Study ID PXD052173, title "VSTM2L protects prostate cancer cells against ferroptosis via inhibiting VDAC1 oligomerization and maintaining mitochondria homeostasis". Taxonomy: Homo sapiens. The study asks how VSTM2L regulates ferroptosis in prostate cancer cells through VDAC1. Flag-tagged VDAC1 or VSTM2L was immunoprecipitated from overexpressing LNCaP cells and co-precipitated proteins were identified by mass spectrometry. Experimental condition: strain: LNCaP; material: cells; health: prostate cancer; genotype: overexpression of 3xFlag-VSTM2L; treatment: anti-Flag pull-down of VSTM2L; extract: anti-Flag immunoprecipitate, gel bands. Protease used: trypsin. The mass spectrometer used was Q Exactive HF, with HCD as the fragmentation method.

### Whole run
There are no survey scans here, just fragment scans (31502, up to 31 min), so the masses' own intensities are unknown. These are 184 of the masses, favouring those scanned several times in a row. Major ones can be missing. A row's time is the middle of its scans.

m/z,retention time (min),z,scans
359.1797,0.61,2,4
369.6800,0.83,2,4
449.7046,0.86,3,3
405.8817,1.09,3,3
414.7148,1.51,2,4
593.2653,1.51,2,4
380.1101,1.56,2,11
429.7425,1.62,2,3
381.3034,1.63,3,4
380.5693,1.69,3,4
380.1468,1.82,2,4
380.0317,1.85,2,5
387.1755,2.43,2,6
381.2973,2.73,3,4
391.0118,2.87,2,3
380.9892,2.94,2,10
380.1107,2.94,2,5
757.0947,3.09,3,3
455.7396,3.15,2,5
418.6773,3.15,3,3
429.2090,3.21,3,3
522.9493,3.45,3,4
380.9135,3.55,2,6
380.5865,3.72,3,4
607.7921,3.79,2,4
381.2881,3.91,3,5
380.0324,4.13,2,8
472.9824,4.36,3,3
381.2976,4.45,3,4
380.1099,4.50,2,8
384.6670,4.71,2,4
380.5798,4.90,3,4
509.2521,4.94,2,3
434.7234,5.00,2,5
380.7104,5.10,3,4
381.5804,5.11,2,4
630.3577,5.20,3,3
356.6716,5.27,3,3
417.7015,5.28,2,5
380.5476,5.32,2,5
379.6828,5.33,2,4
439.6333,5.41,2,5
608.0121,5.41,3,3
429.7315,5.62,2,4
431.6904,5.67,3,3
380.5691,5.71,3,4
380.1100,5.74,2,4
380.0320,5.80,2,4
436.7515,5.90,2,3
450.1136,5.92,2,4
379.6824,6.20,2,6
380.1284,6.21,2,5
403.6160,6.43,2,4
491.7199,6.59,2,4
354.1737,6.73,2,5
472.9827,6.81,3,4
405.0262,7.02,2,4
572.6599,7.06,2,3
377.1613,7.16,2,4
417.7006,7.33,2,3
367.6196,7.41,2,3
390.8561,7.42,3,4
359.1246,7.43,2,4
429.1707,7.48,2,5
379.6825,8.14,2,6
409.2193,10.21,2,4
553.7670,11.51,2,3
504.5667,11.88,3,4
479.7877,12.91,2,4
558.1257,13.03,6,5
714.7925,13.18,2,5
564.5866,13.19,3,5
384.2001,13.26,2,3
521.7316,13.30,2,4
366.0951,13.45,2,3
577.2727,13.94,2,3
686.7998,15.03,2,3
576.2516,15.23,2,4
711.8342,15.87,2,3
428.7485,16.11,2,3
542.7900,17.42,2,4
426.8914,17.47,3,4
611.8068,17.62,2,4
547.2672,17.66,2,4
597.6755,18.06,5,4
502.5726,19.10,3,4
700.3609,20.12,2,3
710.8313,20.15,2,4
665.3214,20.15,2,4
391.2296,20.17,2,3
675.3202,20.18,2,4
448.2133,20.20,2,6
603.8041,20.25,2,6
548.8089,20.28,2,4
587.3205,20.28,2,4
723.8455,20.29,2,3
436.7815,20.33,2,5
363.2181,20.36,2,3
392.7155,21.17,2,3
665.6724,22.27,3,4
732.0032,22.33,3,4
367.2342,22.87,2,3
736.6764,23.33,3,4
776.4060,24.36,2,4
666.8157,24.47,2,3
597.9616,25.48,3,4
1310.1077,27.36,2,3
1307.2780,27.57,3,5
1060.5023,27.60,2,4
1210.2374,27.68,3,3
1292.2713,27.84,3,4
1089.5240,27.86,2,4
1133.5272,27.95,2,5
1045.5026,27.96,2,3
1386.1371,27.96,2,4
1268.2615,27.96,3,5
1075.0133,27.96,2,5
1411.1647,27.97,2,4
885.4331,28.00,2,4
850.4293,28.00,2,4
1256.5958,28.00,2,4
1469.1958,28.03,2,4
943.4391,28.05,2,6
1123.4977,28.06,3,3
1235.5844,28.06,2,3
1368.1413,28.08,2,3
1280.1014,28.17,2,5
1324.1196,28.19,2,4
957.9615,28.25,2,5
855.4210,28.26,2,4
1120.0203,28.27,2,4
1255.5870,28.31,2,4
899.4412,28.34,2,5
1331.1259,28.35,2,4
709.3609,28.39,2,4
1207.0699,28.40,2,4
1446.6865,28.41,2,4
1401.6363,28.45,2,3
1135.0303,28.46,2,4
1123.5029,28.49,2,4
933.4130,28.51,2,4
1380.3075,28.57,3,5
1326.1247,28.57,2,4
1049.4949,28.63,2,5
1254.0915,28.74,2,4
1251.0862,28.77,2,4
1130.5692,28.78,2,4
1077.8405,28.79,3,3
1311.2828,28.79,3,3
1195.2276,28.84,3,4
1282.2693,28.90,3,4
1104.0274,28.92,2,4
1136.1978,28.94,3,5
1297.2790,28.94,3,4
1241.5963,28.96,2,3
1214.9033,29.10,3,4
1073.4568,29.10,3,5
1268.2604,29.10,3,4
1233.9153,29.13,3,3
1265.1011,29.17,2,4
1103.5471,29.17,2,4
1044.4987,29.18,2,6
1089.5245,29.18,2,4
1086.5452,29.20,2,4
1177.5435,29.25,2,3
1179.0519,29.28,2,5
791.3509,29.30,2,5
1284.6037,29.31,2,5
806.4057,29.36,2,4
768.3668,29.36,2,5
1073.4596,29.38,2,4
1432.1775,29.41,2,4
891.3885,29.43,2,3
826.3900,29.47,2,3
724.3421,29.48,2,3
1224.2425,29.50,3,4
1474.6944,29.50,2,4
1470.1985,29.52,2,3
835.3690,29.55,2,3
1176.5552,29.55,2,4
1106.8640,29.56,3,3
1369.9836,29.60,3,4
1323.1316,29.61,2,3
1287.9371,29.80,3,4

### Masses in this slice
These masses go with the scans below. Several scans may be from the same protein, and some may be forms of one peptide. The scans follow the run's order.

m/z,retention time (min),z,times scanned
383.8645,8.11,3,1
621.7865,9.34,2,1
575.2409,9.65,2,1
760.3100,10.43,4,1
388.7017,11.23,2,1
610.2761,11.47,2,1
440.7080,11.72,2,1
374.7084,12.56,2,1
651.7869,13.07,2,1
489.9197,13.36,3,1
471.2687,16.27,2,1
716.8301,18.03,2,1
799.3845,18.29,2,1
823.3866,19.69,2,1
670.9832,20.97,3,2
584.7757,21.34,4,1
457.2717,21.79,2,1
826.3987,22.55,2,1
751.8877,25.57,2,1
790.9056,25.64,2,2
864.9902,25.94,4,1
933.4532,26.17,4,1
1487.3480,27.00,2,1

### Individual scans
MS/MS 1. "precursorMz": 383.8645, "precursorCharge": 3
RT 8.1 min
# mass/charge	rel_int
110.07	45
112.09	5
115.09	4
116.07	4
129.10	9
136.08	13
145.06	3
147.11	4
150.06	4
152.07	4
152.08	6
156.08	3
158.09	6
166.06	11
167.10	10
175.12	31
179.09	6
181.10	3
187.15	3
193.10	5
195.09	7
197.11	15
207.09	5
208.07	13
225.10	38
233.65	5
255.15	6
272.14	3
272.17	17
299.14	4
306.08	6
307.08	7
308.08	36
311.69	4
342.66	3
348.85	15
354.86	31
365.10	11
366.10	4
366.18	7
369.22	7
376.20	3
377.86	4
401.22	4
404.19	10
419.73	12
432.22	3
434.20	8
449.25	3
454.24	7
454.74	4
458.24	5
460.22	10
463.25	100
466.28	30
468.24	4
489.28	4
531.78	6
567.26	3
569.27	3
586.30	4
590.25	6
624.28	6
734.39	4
Top hit: SHSSERPPPR
Conf.: 99%
Peak labels: 110.07 is imm(H), 112.09 is imm(R-NH3), 158.09 is y1-NH3, 175.12 is y1, 197.11 is a2, 207.09 is b2-H2O, 225.10 is b2, 233.65 is y4++, 255.15 is y2-NH3, 272.17 is y2, 311.69 is y5++, 342.66 is b6++, 354.86 is y9+++, 369.22 is y3, 377.86 is p-H2O+++, 419.73 is y7++, 449.25 is y4-NH3, 454.24 is y8-H2O++, 454.74 is y8-NH3++, 460.22 is SSER internal, 463.25 is y8++, 466.28 is y4, 531.78 is y9++, 734.39 is y6-NH3

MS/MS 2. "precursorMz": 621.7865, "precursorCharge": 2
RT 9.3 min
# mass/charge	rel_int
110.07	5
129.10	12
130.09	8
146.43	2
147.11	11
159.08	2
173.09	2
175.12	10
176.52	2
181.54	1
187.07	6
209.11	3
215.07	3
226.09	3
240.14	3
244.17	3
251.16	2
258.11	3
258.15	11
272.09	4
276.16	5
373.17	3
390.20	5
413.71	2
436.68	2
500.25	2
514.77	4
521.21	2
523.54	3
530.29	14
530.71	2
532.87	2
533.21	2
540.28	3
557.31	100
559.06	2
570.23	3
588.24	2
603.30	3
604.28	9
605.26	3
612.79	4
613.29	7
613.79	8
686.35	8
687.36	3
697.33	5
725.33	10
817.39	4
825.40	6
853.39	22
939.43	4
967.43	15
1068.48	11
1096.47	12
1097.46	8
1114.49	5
Top hit: (+27.99)-GEGERPAQNEK
Conf.: 85%
Peak labels: 129.10 is y1-H2O, 130.09 is y1-NH3, 147.11 is y1, 187.07 is a2, 215.07 is b2, 258.15 is y2-H2O, 272.09 is b3, 276.16 is y2, 373.17 is y3-NH3, 390.20 is y3, 500.25 is y4-H2O, 514.77 is y9++, 612.79 is p-H2O++, 613.29 is p-NH3++, 613.79 is p-NH3++ isotope, 686.35 is y6, 697.33 is a7, 725.33 is b7, 853.39 is b8, 967.43 is b9, 1068.48 is a10, 1096.47 is b10

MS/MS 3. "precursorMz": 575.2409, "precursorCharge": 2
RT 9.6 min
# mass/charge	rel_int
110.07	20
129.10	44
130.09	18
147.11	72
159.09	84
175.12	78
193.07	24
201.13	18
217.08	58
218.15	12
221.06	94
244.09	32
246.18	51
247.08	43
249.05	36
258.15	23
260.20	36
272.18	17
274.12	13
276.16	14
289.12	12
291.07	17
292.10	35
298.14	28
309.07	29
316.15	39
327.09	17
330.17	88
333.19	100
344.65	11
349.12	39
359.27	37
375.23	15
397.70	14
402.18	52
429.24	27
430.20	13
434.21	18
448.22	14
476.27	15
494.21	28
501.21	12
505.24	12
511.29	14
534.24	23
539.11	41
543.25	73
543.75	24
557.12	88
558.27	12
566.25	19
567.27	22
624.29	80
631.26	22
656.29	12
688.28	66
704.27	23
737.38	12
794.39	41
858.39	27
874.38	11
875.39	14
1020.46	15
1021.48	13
Top hit: M(+31.99)GAGLGHGM(+15.99)DR
Conf.: 90%
Peak labels: 110.07 is imm(H), 175.12 is y1, 193.07 is a2, 221.06 is b2, 292.10 is b3, 344.65 is y6++, 349.12 is b4, 494.21 is y4, 543.25 is p-CH4SO++, 567.27 is y5-CH4SO, 624.29 is y6-CH4SO, 631.26 is y5, 656.29 is b7, 688.28 is y6, 794.39 is y8-CH4SO, 858.39 is y8

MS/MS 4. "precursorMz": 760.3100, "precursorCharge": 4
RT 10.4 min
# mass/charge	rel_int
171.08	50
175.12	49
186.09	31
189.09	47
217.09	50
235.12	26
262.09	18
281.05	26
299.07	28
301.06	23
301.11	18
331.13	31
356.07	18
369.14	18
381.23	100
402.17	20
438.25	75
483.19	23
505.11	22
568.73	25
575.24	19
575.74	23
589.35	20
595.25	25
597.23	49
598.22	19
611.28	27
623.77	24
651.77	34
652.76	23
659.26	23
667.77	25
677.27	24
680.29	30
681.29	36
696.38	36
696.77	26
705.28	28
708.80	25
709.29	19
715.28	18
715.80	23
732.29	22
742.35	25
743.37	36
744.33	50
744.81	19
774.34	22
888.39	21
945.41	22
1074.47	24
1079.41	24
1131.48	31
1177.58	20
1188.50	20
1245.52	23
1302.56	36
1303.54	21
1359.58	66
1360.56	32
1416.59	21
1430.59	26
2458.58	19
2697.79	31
Top hit: TDNAGDQH(+57.02)GGGGGGGGGAGAAGGGGGGENYDDPHK
Conf.: 20%
Other possibilities: TDNAGD(+57.02)QHGGGGGGGGGAGAAGGGGGGENYDDPHK [15%]
The site of the modification is ambiguous.
Peak labels, assuming the first: 186.09 is GGA internal, 189.09 is a2, 217.09 is b2, 331.13 is b3, 381.23 is y3, 402.17 is b4, 611.28 is y5, 651.77 is y13++, 667.77 is b16-H2O++, 680.29 is y14++, 696.77 is b17-NH3++, 705.28 is b17++, 715.80 is y15++, 732.29 is b18-NH3++, 774.34 is y6, 888.39 is y7, 1074.47 is y9, 1131.48 is y10, 1188.50 is y11, 1245.52 is y12, 1302.56 is y13, 1359.58 is y14, 1430.59 is y15

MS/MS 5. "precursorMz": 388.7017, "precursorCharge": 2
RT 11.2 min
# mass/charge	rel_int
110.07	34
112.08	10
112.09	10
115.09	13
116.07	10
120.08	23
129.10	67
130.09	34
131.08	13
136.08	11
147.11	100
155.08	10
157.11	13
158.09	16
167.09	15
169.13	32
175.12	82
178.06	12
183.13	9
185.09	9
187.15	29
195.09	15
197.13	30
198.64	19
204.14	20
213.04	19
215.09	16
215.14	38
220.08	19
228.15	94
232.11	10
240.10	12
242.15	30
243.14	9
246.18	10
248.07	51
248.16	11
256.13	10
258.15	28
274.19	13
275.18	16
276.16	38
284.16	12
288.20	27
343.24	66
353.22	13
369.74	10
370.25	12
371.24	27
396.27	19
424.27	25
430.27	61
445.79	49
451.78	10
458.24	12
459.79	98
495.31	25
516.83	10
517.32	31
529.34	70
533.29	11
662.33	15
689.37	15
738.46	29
Top hit: SC(+57.02)VSPVK
Conf.: 99%
Peak labels: 129.10 is y1-H2O, 130.09 is y1-NH3, 147.11 is y1, 220.08 is a2, 246.18 is y2, 248.07 is b2, 284.16 is VSP internal, 343.24 is y3, 430.27 is y4, 529.34 is y5, 689.37 is y6

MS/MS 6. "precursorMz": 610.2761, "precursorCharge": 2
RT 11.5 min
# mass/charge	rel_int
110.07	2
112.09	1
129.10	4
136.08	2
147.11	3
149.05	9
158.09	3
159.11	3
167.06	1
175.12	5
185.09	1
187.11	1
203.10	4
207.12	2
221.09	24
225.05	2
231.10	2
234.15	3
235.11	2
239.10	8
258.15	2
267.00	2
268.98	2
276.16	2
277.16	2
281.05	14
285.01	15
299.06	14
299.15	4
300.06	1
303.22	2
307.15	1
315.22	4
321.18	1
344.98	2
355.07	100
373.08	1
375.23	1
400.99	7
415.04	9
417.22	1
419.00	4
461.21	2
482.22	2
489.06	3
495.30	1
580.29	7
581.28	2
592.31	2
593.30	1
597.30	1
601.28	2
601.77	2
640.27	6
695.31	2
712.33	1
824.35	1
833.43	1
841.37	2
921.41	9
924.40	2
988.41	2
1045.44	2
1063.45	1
Top hit: (+27.99)-NRPEDYQGGR
Conf.: 75%
Peak labels: 112.09 is imm(R-NH3), 136.08 is imm(Y), 158.09 is y1-NH3, 175.12 is y1, 299.15 is b2, 417.22 is y4, 461.21 is y8++, 580.29 is y5, 601.28 is p-H2O++, 601.77 is p-NH3++, 640.27 is b5, 695.31 is y6, 824.35 is y7, 921.41 is y8, 988.41 is b8, 1045.44 is b9

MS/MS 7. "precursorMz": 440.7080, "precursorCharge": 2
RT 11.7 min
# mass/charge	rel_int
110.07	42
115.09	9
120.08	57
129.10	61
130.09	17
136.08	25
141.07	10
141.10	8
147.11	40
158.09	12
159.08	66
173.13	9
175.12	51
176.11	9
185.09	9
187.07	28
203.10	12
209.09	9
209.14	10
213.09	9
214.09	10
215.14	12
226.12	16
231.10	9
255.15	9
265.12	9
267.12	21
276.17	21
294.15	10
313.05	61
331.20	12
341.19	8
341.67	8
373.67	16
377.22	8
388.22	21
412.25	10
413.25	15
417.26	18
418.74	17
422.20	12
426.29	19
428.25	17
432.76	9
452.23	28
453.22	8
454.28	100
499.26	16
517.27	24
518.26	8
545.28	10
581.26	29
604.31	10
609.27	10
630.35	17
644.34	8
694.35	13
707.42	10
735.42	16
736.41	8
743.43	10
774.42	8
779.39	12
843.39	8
Top hit: DALESAM(+15.99)K
Conf.: 99%
Peak labels: 129.10 is y1-H2O, 130.09 is y1-NH3, 147.11 is y1, 159.08 is a2, 187.07 is b2, 294.15 is y2, 388.22 is y4-CH4SO, 452.23 is y4, 517.27 is y5-CH4SO, 581.26 is y5, 630.35 is y6-CH4SO, 694.35 is y6

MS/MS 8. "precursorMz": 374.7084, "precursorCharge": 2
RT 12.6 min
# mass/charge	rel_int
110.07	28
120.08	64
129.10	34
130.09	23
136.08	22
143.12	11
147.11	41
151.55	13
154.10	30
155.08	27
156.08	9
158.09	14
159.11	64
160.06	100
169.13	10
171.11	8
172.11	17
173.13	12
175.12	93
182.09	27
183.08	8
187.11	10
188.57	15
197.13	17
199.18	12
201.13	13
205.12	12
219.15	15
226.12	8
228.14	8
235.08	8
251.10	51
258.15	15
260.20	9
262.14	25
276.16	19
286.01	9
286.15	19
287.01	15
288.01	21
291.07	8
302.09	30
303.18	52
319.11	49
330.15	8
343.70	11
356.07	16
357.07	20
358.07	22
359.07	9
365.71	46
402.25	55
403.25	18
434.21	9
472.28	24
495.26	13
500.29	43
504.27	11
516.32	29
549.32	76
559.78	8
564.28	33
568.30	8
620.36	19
Top hit: AAFGQVR
Conf.: 50%
Peak labels: 120.08 is imm(F), 158.09 is y1-NH3, 175.12 is y1, 365.71 is p-H2O++, 402.25 is y3

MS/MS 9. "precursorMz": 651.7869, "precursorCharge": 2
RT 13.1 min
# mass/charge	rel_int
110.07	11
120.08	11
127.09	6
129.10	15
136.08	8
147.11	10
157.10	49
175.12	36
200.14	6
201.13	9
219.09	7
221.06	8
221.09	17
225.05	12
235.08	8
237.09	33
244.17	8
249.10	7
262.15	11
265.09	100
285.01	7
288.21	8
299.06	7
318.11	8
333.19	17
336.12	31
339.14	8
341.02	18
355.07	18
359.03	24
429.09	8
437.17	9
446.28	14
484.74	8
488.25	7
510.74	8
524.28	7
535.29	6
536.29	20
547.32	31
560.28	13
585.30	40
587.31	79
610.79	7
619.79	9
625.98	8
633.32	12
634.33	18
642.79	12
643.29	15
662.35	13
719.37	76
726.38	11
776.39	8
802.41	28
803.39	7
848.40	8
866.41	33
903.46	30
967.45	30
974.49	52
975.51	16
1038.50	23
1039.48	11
Top hit: TM(+31.99)ATM(+15.99)GDTLASR
Conf.: 85%
Peak labels: 175.12 is y1, 237.09 is a2, 262.15 is y2, 265.09 is b2, 318.11 is b3-H2O, 333.19 is y3, 336.12 is b3, 437.17 is b4, 446.28 is y4, 510.74 is y10-H2O++, 547.32 is y5, 619.79 is p-CH4SO++, 642.79 is p-H2O++, 643.29 is p-NH3++, 662.35 is y6, 719.37 is y7, 802.41 is y8-CH4SO, 848.40 is y8-H2O, 866.41 is y8, 903.46 is y9-CH4SO, 967.45 is y9, 974.49 is y10-CH4SO, 1038.50 is y10

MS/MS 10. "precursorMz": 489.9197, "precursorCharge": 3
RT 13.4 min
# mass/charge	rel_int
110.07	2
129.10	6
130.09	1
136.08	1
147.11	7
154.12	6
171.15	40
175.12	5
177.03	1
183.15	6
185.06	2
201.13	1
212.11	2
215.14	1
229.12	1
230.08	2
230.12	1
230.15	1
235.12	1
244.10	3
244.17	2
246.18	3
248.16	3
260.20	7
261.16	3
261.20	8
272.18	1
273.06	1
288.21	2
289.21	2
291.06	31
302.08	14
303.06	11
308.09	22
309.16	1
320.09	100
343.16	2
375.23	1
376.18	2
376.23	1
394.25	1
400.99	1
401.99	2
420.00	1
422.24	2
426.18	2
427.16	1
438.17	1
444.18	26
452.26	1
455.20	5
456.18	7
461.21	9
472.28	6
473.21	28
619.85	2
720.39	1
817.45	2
Top hit: DNPPNIPSSSSKPK
Conf.: 90%
Peak labels: 129.10 is y1-H2O, 130.09 is y1-NH3, 147.11 is y1, 230.08 is b2, 230.15 is y4++, 244.17 is y2, 619.85 is y12++, 720.39 is y7, 817.45 is y8

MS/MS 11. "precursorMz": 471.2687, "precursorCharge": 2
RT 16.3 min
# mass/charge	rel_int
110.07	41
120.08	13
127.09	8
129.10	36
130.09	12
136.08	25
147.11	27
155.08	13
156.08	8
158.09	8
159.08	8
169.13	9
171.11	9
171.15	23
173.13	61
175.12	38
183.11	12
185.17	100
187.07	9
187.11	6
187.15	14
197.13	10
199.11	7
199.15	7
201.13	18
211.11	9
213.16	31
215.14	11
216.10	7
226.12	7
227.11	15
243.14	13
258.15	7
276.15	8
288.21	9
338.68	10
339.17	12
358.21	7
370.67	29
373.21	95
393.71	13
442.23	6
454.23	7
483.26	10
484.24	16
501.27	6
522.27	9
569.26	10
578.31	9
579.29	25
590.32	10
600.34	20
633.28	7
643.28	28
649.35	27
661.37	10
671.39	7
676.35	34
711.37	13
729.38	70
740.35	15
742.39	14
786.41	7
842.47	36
Top hit: VLEVQPEK
Conf.: 99%
Peak labels: 129.10 is y1-H2O, 130.09 is y1-NH3, 147.11 is y1, 185.17 is a2, 213.16 is b2, 258.15 is y2-H2O, 276.15 is y2, 373.21 is y3, 454.23 is EVQP internal, 483.26 is y4-H2O, 484.24 is y4-NH3, 501.27 is y4, 600.34 is y5, 649.35 is b6-NH3, 711.37 is y6-H2O, 729.38 is y6, 842.47 is y7

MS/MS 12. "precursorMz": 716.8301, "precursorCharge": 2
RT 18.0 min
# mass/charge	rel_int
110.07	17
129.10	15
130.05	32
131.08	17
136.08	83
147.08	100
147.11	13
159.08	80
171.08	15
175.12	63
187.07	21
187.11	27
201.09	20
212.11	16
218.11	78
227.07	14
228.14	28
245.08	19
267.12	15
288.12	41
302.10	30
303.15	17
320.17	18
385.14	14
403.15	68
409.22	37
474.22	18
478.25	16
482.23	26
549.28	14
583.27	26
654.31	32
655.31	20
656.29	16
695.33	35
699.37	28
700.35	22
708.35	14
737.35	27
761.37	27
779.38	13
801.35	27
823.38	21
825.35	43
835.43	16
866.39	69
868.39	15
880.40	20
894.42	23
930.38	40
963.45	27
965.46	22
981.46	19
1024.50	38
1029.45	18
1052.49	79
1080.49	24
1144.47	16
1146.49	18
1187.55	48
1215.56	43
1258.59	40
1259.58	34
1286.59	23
Top hit: YRPYDGAASAYAQ
Conf.: 99%
Peak labels: 130.05 is y1-NH3, 136.08 is imm(Y), 147.08 is y1, 201.09 is y2-NH3, 218.11 is y2, 303.15 is b2-NH3, 320.17 is b2, 482.23 is b9-H2O++, 695.33 is b5, 823.38 is b7, 894.42 is b8, 963.45 is b9-H2O, 981.46 is b9, 1024.50 is a10, 1052.49 is b10, 1187.55 is a11, 1215.56 is b11, 1258.59 is a12, 1286.59 is b12

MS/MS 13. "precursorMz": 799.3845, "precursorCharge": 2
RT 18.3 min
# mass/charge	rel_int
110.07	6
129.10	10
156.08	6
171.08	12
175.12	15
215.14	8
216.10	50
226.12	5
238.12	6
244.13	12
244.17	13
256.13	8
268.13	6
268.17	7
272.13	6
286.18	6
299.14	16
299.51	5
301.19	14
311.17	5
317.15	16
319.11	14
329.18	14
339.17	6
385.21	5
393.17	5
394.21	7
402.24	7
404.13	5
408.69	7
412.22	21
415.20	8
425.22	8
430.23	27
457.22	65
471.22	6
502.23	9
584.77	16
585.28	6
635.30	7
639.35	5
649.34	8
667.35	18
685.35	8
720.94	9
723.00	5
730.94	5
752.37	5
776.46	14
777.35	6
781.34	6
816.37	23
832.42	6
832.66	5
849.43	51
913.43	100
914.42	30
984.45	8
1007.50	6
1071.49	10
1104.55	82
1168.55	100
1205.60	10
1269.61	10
Top hit: SGALTPSAPP(+15.99)GPEMNR
Conf.: 50%
Other possibilities: SGALTPSAPPGPEM(+15.99)NR [45%]
The site of the modification is ambiguous.
Peak labels, assuming the first: 171.08 is P(+15.99)G internal, 175.12 is y1, 215.14 is LT internal, 216.10 is b3, 256.13 is PSA internal, 268.17 is ALT-H2O internal, 286.18 is ALT internal, 301.19 is a4, 311.17 is b4-H2O, 329.18 is b4, 339.17 is APP(+15.99)G internal, 402.24 is a5, 412.22 is b5-H2O, 430.23 is b5, 457.22 is y8++, 584.77 is y11++, 635.30 is y12++, 667.35 is b8-H2O, 685.35 is b8, 816.37 is y7, 913.43 is y8, 984.45 is y9, 1071.49 is y10, 1168.55 is y11, 1269.61 is y12

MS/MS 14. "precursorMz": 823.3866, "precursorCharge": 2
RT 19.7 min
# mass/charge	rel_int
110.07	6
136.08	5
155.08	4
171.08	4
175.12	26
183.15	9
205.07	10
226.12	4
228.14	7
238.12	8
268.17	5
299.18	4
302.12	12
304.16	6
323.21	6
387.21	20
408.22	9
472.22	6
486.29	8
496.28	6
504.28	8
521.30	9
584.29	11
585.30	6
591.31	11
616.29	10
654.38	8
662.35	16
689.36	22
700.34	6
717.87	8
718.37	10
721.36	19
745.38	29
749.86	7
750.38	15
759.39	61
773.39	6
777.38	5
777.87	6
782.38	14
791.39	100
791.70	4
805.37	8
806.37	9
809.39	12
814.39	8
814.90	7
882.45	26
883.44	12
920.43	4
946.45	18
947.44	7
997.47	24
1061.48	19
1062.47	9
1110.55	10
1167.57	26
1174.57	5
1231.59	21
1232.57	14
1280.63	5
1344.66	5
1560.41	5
Top hit: M(+15.99)GPLGLDHM(+15.99)ASSIER
Conf.: 99%
Peak labels: 110.07 is imm(H), 175.12 is y1, 205.07 is b2, 238.12 is b3-CH4SO, 268.17 is GPL internal, 302.12 is b3, 304.16 is y2, 408.22 is b5-CH4SO, 472.22 is b5, 496.28 is PLGLD internal, 504.28 is y4, 585.30 is b6, 591.31 is y5, 616.29 is y11++, 662.35 is y6, 689.36 is y13-CH4SO++, 700.34 is b7, 721.36 is y13++, 745.38 is y7-CH4SO, 749.86 is y14++, 791.39 is y7-H2O, 809.39 is y7, 814.39 is p-H2O++, 882.45 is y8-CH4SO, 920.43 is b9-CH4SO, 946.45 is y8, 997.47 is y9-CH4SO, 1061.48 is y9, 1174.57 is y10, 1231.59 is y11, 1344.66 is y12

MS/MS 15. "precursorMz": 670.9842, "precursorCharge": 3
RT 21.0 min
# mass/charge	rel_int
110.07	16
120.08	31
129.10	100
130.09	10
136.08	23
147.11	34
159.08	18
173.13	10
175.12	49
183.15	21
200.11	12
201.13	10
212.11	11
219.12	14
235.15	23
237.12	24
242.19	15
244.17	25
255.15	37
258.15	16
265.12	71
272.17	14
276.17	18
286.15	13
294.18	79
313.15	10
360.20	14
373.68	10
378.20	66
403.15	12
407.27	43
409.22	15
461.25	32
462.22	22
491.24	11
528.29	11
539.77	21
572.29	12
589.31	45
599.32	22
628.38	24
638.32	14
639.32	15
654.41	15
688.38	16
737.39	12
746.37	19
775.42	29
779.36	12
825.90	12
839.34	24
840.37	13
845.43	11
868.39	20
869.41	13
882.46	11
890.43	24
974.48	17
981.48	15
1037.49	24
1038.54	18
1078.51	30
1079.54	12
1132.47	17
Top hit: KN(+0.98)GVQAM(+15.99)VEFDSVQSAQR
Conf.: 90%
Peak labels: 120.08 is imm(F), 175.12 is y1, 286.15 is y2-NH3, 373.68 is b7++, 461.25 is y4, 528.29 is b5, 572.29 is y5-NH3, 589.31 is y5, 599.32 is b6, 688.38 is y6, 746.37 is b7, 775.42 is y7, 845.43 is b8, 890.43 is y8, 974.48 is b9, 1037.49 is y9

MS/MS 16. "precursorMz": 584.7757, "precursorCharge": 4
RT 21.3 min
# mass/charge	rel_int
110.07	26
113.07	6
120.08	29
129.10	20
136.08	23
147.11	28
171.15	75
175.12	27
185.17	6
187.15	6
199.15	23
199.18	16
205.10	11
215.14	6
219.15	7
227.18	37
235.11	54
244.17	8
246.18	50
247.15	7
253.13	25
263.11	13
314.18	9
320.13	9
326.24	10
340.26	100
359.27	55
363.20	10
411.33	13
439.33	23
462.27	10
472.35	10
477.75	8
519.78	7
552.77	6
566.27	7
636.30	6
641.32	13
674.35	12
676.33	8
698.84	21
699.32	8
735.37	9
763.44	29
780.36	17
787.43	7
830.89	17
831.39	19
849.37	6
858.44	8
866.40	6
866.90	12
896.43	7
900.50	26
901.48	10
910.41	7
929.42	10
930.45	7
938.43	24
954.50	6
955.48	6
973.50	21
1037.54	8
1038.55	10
Top hit: VVDFGSATYDDEHHSTLVSTR
Conf.: 99%
Peak labels: 110.07 is imm(H), 120.08 is imm(F), 136.08 is imm(Y), 171.15 is a2, 175.12 is y1, 199.15 is b2, 314.18 is b3, 320.13 is DFG internal, 363.20 is y3, 462.27 is y4, 641.32 is y11++, 676.33 is b7, 698.84 is y12++, 763.44 is y7, 780.36 is y13++, 830.89 is y14++, 831.39 is y14++ isotope, 866.40 is y15++, 866.90 is y15++ isotope, 900.50 is y8, 929.42 is y17-H2O++, 938.43 is y17++, 1037.54 is y9, 1038.55 is y9 isotope

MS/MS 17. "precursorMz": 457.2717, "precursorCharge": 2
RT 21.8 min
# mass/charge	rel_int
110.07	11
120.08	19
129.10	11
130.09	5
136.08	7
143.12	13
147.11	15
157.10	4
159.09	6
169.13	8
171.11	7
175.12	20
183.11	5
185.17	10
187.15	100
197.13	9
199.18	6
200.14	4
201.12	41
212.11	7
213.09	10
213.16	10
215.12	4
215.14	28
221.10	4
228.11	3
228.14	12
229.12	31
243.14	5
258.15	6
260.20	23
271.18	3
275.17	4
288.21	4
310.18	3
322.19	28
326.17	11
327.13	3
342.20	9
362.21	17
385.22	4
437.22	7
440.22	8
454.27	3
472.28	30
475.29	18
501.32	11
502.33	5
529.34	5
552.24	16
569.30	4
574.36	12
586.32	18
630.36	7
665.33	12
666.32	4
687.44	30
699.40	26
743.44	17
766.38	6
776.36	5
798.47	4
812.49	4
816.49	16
Top hit: TLINPDIK
Conf.: 99%
Peak labels: 129.10 is y1-H2O, 130.09 is y1-NH3, 147.11 is y1, 187.15 is a2, 197.13 is b2-H2O, 215.14 is b2, 260.20 is y2, 326.17 is PDI internal, 327.13 is NPD internal, 440.22 is INPD internal, 454.27 is y4-H2O, 472.28 is y4, 569.30 is y5-NH3, 586.32 is y5, 699.40 is y6, 812.49 is y7

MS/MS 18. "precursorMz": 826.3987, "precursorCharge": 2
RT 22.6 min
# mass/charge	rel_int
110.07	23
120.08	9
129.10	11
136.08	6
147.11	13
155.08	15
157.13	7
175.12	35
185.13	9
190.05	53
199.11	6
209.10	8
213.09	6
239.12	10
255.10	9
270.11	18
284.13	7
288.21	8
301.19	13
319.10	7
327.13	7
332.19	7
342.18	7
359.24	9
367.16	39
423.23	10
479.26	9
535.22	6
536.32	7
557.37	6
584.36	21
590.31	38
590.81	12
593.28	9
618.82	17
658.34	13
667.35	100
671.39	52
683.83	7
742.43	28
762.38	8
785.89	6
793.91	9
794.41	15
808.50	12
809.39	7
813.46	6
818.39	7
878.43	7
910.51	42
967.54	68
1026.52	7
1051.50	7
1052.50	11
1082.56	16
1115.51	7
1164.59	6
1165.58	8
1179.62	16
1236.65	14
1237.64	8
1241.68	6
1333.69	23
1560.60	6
Top hit: (+42.01)-M(+15.99)EPGPDGPAASGPAAIR
Conf.: 90%
Peak labels: 155.08 is PG internal, 157.13 is AI-CO internal, 175.12 is y1, 185.13 is AI internal, 190.05 is b1, 213.09 is PD internal, 255.10 is b2-CH4SO, 270.11 is GPD internal, 284.13 is EPG internal, 288.21 is y2, 319.10 is b2, 327.13 is GPDG internal, 359.24 is y3, 367.16 is PGPD internal, 584.36 is y6, 590.31 is y13++, 618.82 is y14++, 658.34 is y15-H2O++, 667.35 is y15++, 671.39 is y7, 742.43 is y8, 813.46 is y9, 910.51 is y10, 967.54 is y11, 1082.56 is y12, 1179.62 is y13, 1236.65 is y14, 1333.69 is y15

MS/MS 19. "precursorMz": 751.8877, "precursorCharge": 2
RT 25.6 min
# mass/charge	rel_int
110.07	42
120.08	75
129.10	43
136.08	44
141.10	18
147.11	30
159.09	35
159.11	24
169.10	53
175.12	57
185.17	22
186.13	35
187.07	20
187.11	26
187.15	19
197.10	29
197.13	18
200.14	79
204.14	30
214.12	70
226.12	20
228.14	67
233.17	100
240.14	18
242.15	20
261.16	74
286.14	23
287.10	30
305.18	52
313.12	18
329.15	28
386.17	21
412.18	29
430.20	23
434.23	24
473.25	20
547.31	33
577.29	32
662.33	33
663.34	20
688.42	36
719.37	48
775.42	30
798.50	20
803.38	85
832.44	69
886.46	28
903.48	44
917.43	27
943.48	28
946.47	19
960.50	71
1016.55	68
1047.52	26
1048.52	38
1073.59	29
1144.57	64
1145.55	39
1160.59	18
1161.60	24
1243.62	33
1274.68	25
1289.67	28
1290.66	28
Top hit: VNDTIQID(+57.02)LETGK
Conf.: 70%
Peak labels: 129.10 is y1-H2O, 147.11 is y1, 186.13 is a2, 187.11 is y2-NH3, 197.10 is b2-NH3, 204.14 is y2, 214.12 is b2, 305.18 is y3, 329.15 is b3, 412.18 is b4-H2O, 430.20 is b4, 434.23 is y4, 547.31 is y5, 832.44 is y7, 943.48 is y8-NH3, 960.50 is y8, 1073.59 is y9, 1289.67 is y11, 1290.66 is y11 isotope

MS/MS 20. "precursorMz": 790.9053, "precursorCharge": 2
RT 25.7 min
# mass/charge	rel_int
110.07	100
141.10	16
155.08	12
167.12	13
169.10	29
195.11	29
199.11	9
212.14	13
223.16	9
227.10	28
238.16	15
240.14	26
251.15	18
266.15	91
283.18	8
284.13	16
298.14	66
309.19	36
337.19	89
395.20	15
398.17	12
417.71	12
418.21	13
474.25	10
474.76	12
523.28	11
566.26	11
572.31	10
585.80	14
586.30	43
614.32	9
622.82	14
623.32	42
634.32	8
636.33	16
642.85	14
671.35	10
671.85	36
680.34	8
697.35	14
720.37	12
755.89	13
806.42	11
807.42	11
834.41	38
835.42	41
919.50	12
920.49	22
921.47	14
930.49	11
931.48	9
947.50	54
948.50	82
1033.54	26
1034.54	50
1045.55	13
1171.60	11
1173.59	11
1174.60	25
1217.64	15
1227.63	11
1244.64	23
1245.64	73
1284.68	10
Top hit: unassigned

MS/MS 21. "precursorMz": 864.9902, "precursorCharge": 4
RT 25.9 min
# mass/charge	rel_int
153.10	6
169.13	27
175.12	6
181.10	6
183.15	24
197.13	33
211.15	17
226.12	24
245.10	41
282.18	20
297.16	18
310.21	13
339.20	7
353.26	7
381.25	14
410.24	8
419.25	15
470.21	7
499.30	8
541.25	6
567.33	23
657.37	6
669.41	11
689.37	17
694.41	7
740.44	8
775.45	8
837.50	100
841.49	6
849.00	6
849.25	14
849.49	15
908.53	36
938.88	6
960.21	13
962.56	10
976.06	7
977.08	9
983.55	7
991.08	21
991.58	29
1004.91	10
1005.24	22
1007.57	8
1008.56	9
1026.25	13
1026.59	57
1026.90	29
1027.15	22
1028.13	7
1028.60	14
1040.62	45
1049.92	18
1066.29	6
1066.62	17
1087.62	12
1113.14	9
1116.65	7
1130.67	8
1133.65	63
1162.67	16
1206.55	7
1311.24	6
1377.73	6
Top hit: no reliable match

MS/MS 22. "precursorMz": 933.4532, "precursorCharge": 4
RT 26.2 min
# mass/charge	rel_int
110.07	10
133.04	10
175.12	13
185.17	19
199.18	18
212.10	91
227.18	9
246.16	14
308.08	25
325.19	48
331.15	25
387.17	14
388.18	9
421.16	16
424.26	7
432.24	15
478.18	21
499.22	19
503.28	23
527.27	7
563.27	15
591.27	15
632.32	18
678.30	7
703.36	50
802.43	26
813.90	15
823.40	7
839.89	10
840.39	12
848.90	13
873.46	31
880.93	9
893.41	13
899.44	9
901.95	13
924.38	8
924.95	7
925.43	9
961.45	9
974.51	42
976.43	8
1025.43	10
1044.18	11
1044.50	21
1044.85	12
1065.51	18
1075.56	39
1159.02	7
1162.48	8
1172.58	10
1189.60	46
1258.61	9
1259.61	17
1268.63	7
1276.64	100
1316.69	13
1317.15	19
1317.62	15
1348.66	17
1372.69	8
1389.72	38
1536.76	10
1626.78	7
Top hit: VIPNLPSEGQPALVEVHSM(+15.99)EALLQHTSEQEEM(+15.99)R
Conf.: 60%
Peak labels: 110.07 is imm(H), 175.12 is y1, 185.17 is a2, 424.26 is b4, 899.44 is y23+++, 924.38 is y7, 1025.43 is y8, 1065.51 is y28+++, 1162.48 is y9, 1348.66 is y23++

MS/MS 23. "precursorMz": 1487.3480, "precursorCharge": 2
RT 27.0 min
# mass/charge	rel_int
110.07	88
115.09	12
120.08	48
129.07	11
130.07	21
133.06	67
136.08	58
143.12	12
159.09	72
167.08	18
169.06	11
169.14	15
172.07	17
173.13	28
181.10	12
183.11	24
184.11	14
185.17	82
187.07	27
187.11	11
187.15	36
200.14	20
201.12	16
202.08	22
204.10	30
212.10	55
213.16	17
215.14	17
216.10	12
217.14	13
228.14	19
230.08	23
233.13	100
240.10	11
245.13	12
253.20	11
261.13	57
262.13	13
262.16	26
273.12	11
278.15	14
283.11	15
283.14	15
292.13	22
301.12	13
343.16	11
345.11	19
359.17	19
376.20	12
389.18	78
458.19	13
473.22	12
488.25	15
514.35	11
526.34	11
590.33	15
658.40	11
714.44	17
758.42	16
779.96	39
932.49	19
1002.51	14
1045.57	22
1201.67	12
Top hit: unknown

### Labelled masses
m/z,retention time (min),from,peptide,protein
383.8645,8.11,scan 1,SHSSERPPPR,SEC16A
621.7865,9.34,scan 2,(+27.99)-GEGERPAQNEK,HNRNPM
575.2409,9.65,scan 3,M(+31.99)GAGLGHGM(+15.99)DR,HNRNPM
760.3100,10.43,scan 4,TDNAGDQH(+57.02)GGGGGGGGGAGAAGGGGGGENYDDPHK (only a guess),"HNRNPL, if the peptide is right"
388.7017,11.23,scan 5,SC(+57.02)VSPVK,SLPI
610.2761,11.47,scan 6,(+27.99)-NRPEDYQGGR (uncertain),"PDIA6, if the peptide is right"
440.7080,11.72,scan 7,DALESAM(+15.99)K,SEC16A
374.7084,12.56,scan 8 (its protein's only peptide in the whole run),AAFGQVR (uncertain),"SLC25A19, if the peptide is right (rests on one peptide)"
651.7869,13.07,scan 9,TM(+31.99)ATM(+15.99)GDTLASR,SEC16A
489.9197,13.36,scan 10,DNPPNIPSSSSKPK,OXA1L
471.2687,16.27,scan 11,VLEVQPEK,PUM3
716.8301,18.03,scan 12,YRPYDGAASAYAQ,SEC16A
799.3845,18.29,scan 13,SGALTPSAPP(+15.99)GPEMNR (site uncertain),SEC16A
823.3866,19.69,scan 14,M(+15.99)GPLGLDHM(+15.99)ASSIER,HNRNPM
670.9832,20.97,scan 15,KN(+0.98)GVQAM(+15.99)VEFDSVQSAQR,HNRNPL
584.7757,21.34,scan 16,VVDFGSATYDDEHHSTLVSTR,CLK1 (or a close relative)
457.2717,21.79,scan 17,TLINPDIK,CLK1
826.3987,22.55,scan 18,(+42.01)-M(+15.99)EPGPDGPAASGPAAIR,SRM
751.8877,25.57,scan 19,VNDTIQID(+57.02)LETGK (uncertain),"RPS4X, if the peptide is right"
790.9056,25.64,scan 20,unlabelled,-
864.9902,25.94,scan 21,unlabelled,-
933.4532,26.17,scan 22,VIPNLPSEGQPALVEVHSM(+15.99)EALLQHTSEQEEM(+15.99)R (uncertain),"SEC16A, if the peptide is right"
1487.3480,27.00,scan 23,unlabelled,-

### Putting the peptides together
- Scans 1, 7, 9, 12 and 13: 5 peptides of Protein transport protein Sec16A (SEC16A, O15027). These scans cover residues 125-140, 1199-1211, 1226-1235, 1632-1639 and 1722-1733 of its 2357 residues. Scan 22 may belong here too.
- Scans 2, 3 and 14: 3 peptides of Heterogeneous nuclear ribonucleoprotein M (HNRNPM, P52272). These scans cover residues 38-48, 419-429 and 457-471 of its 730 residues.
- Scans 16 and 17: 2 peptides of Dual specificity protein kinase CLK1 (CLK1, P49759). These scans cover residues 315-343 of its 484 residues. 1 of the peptides could also come from a close relative.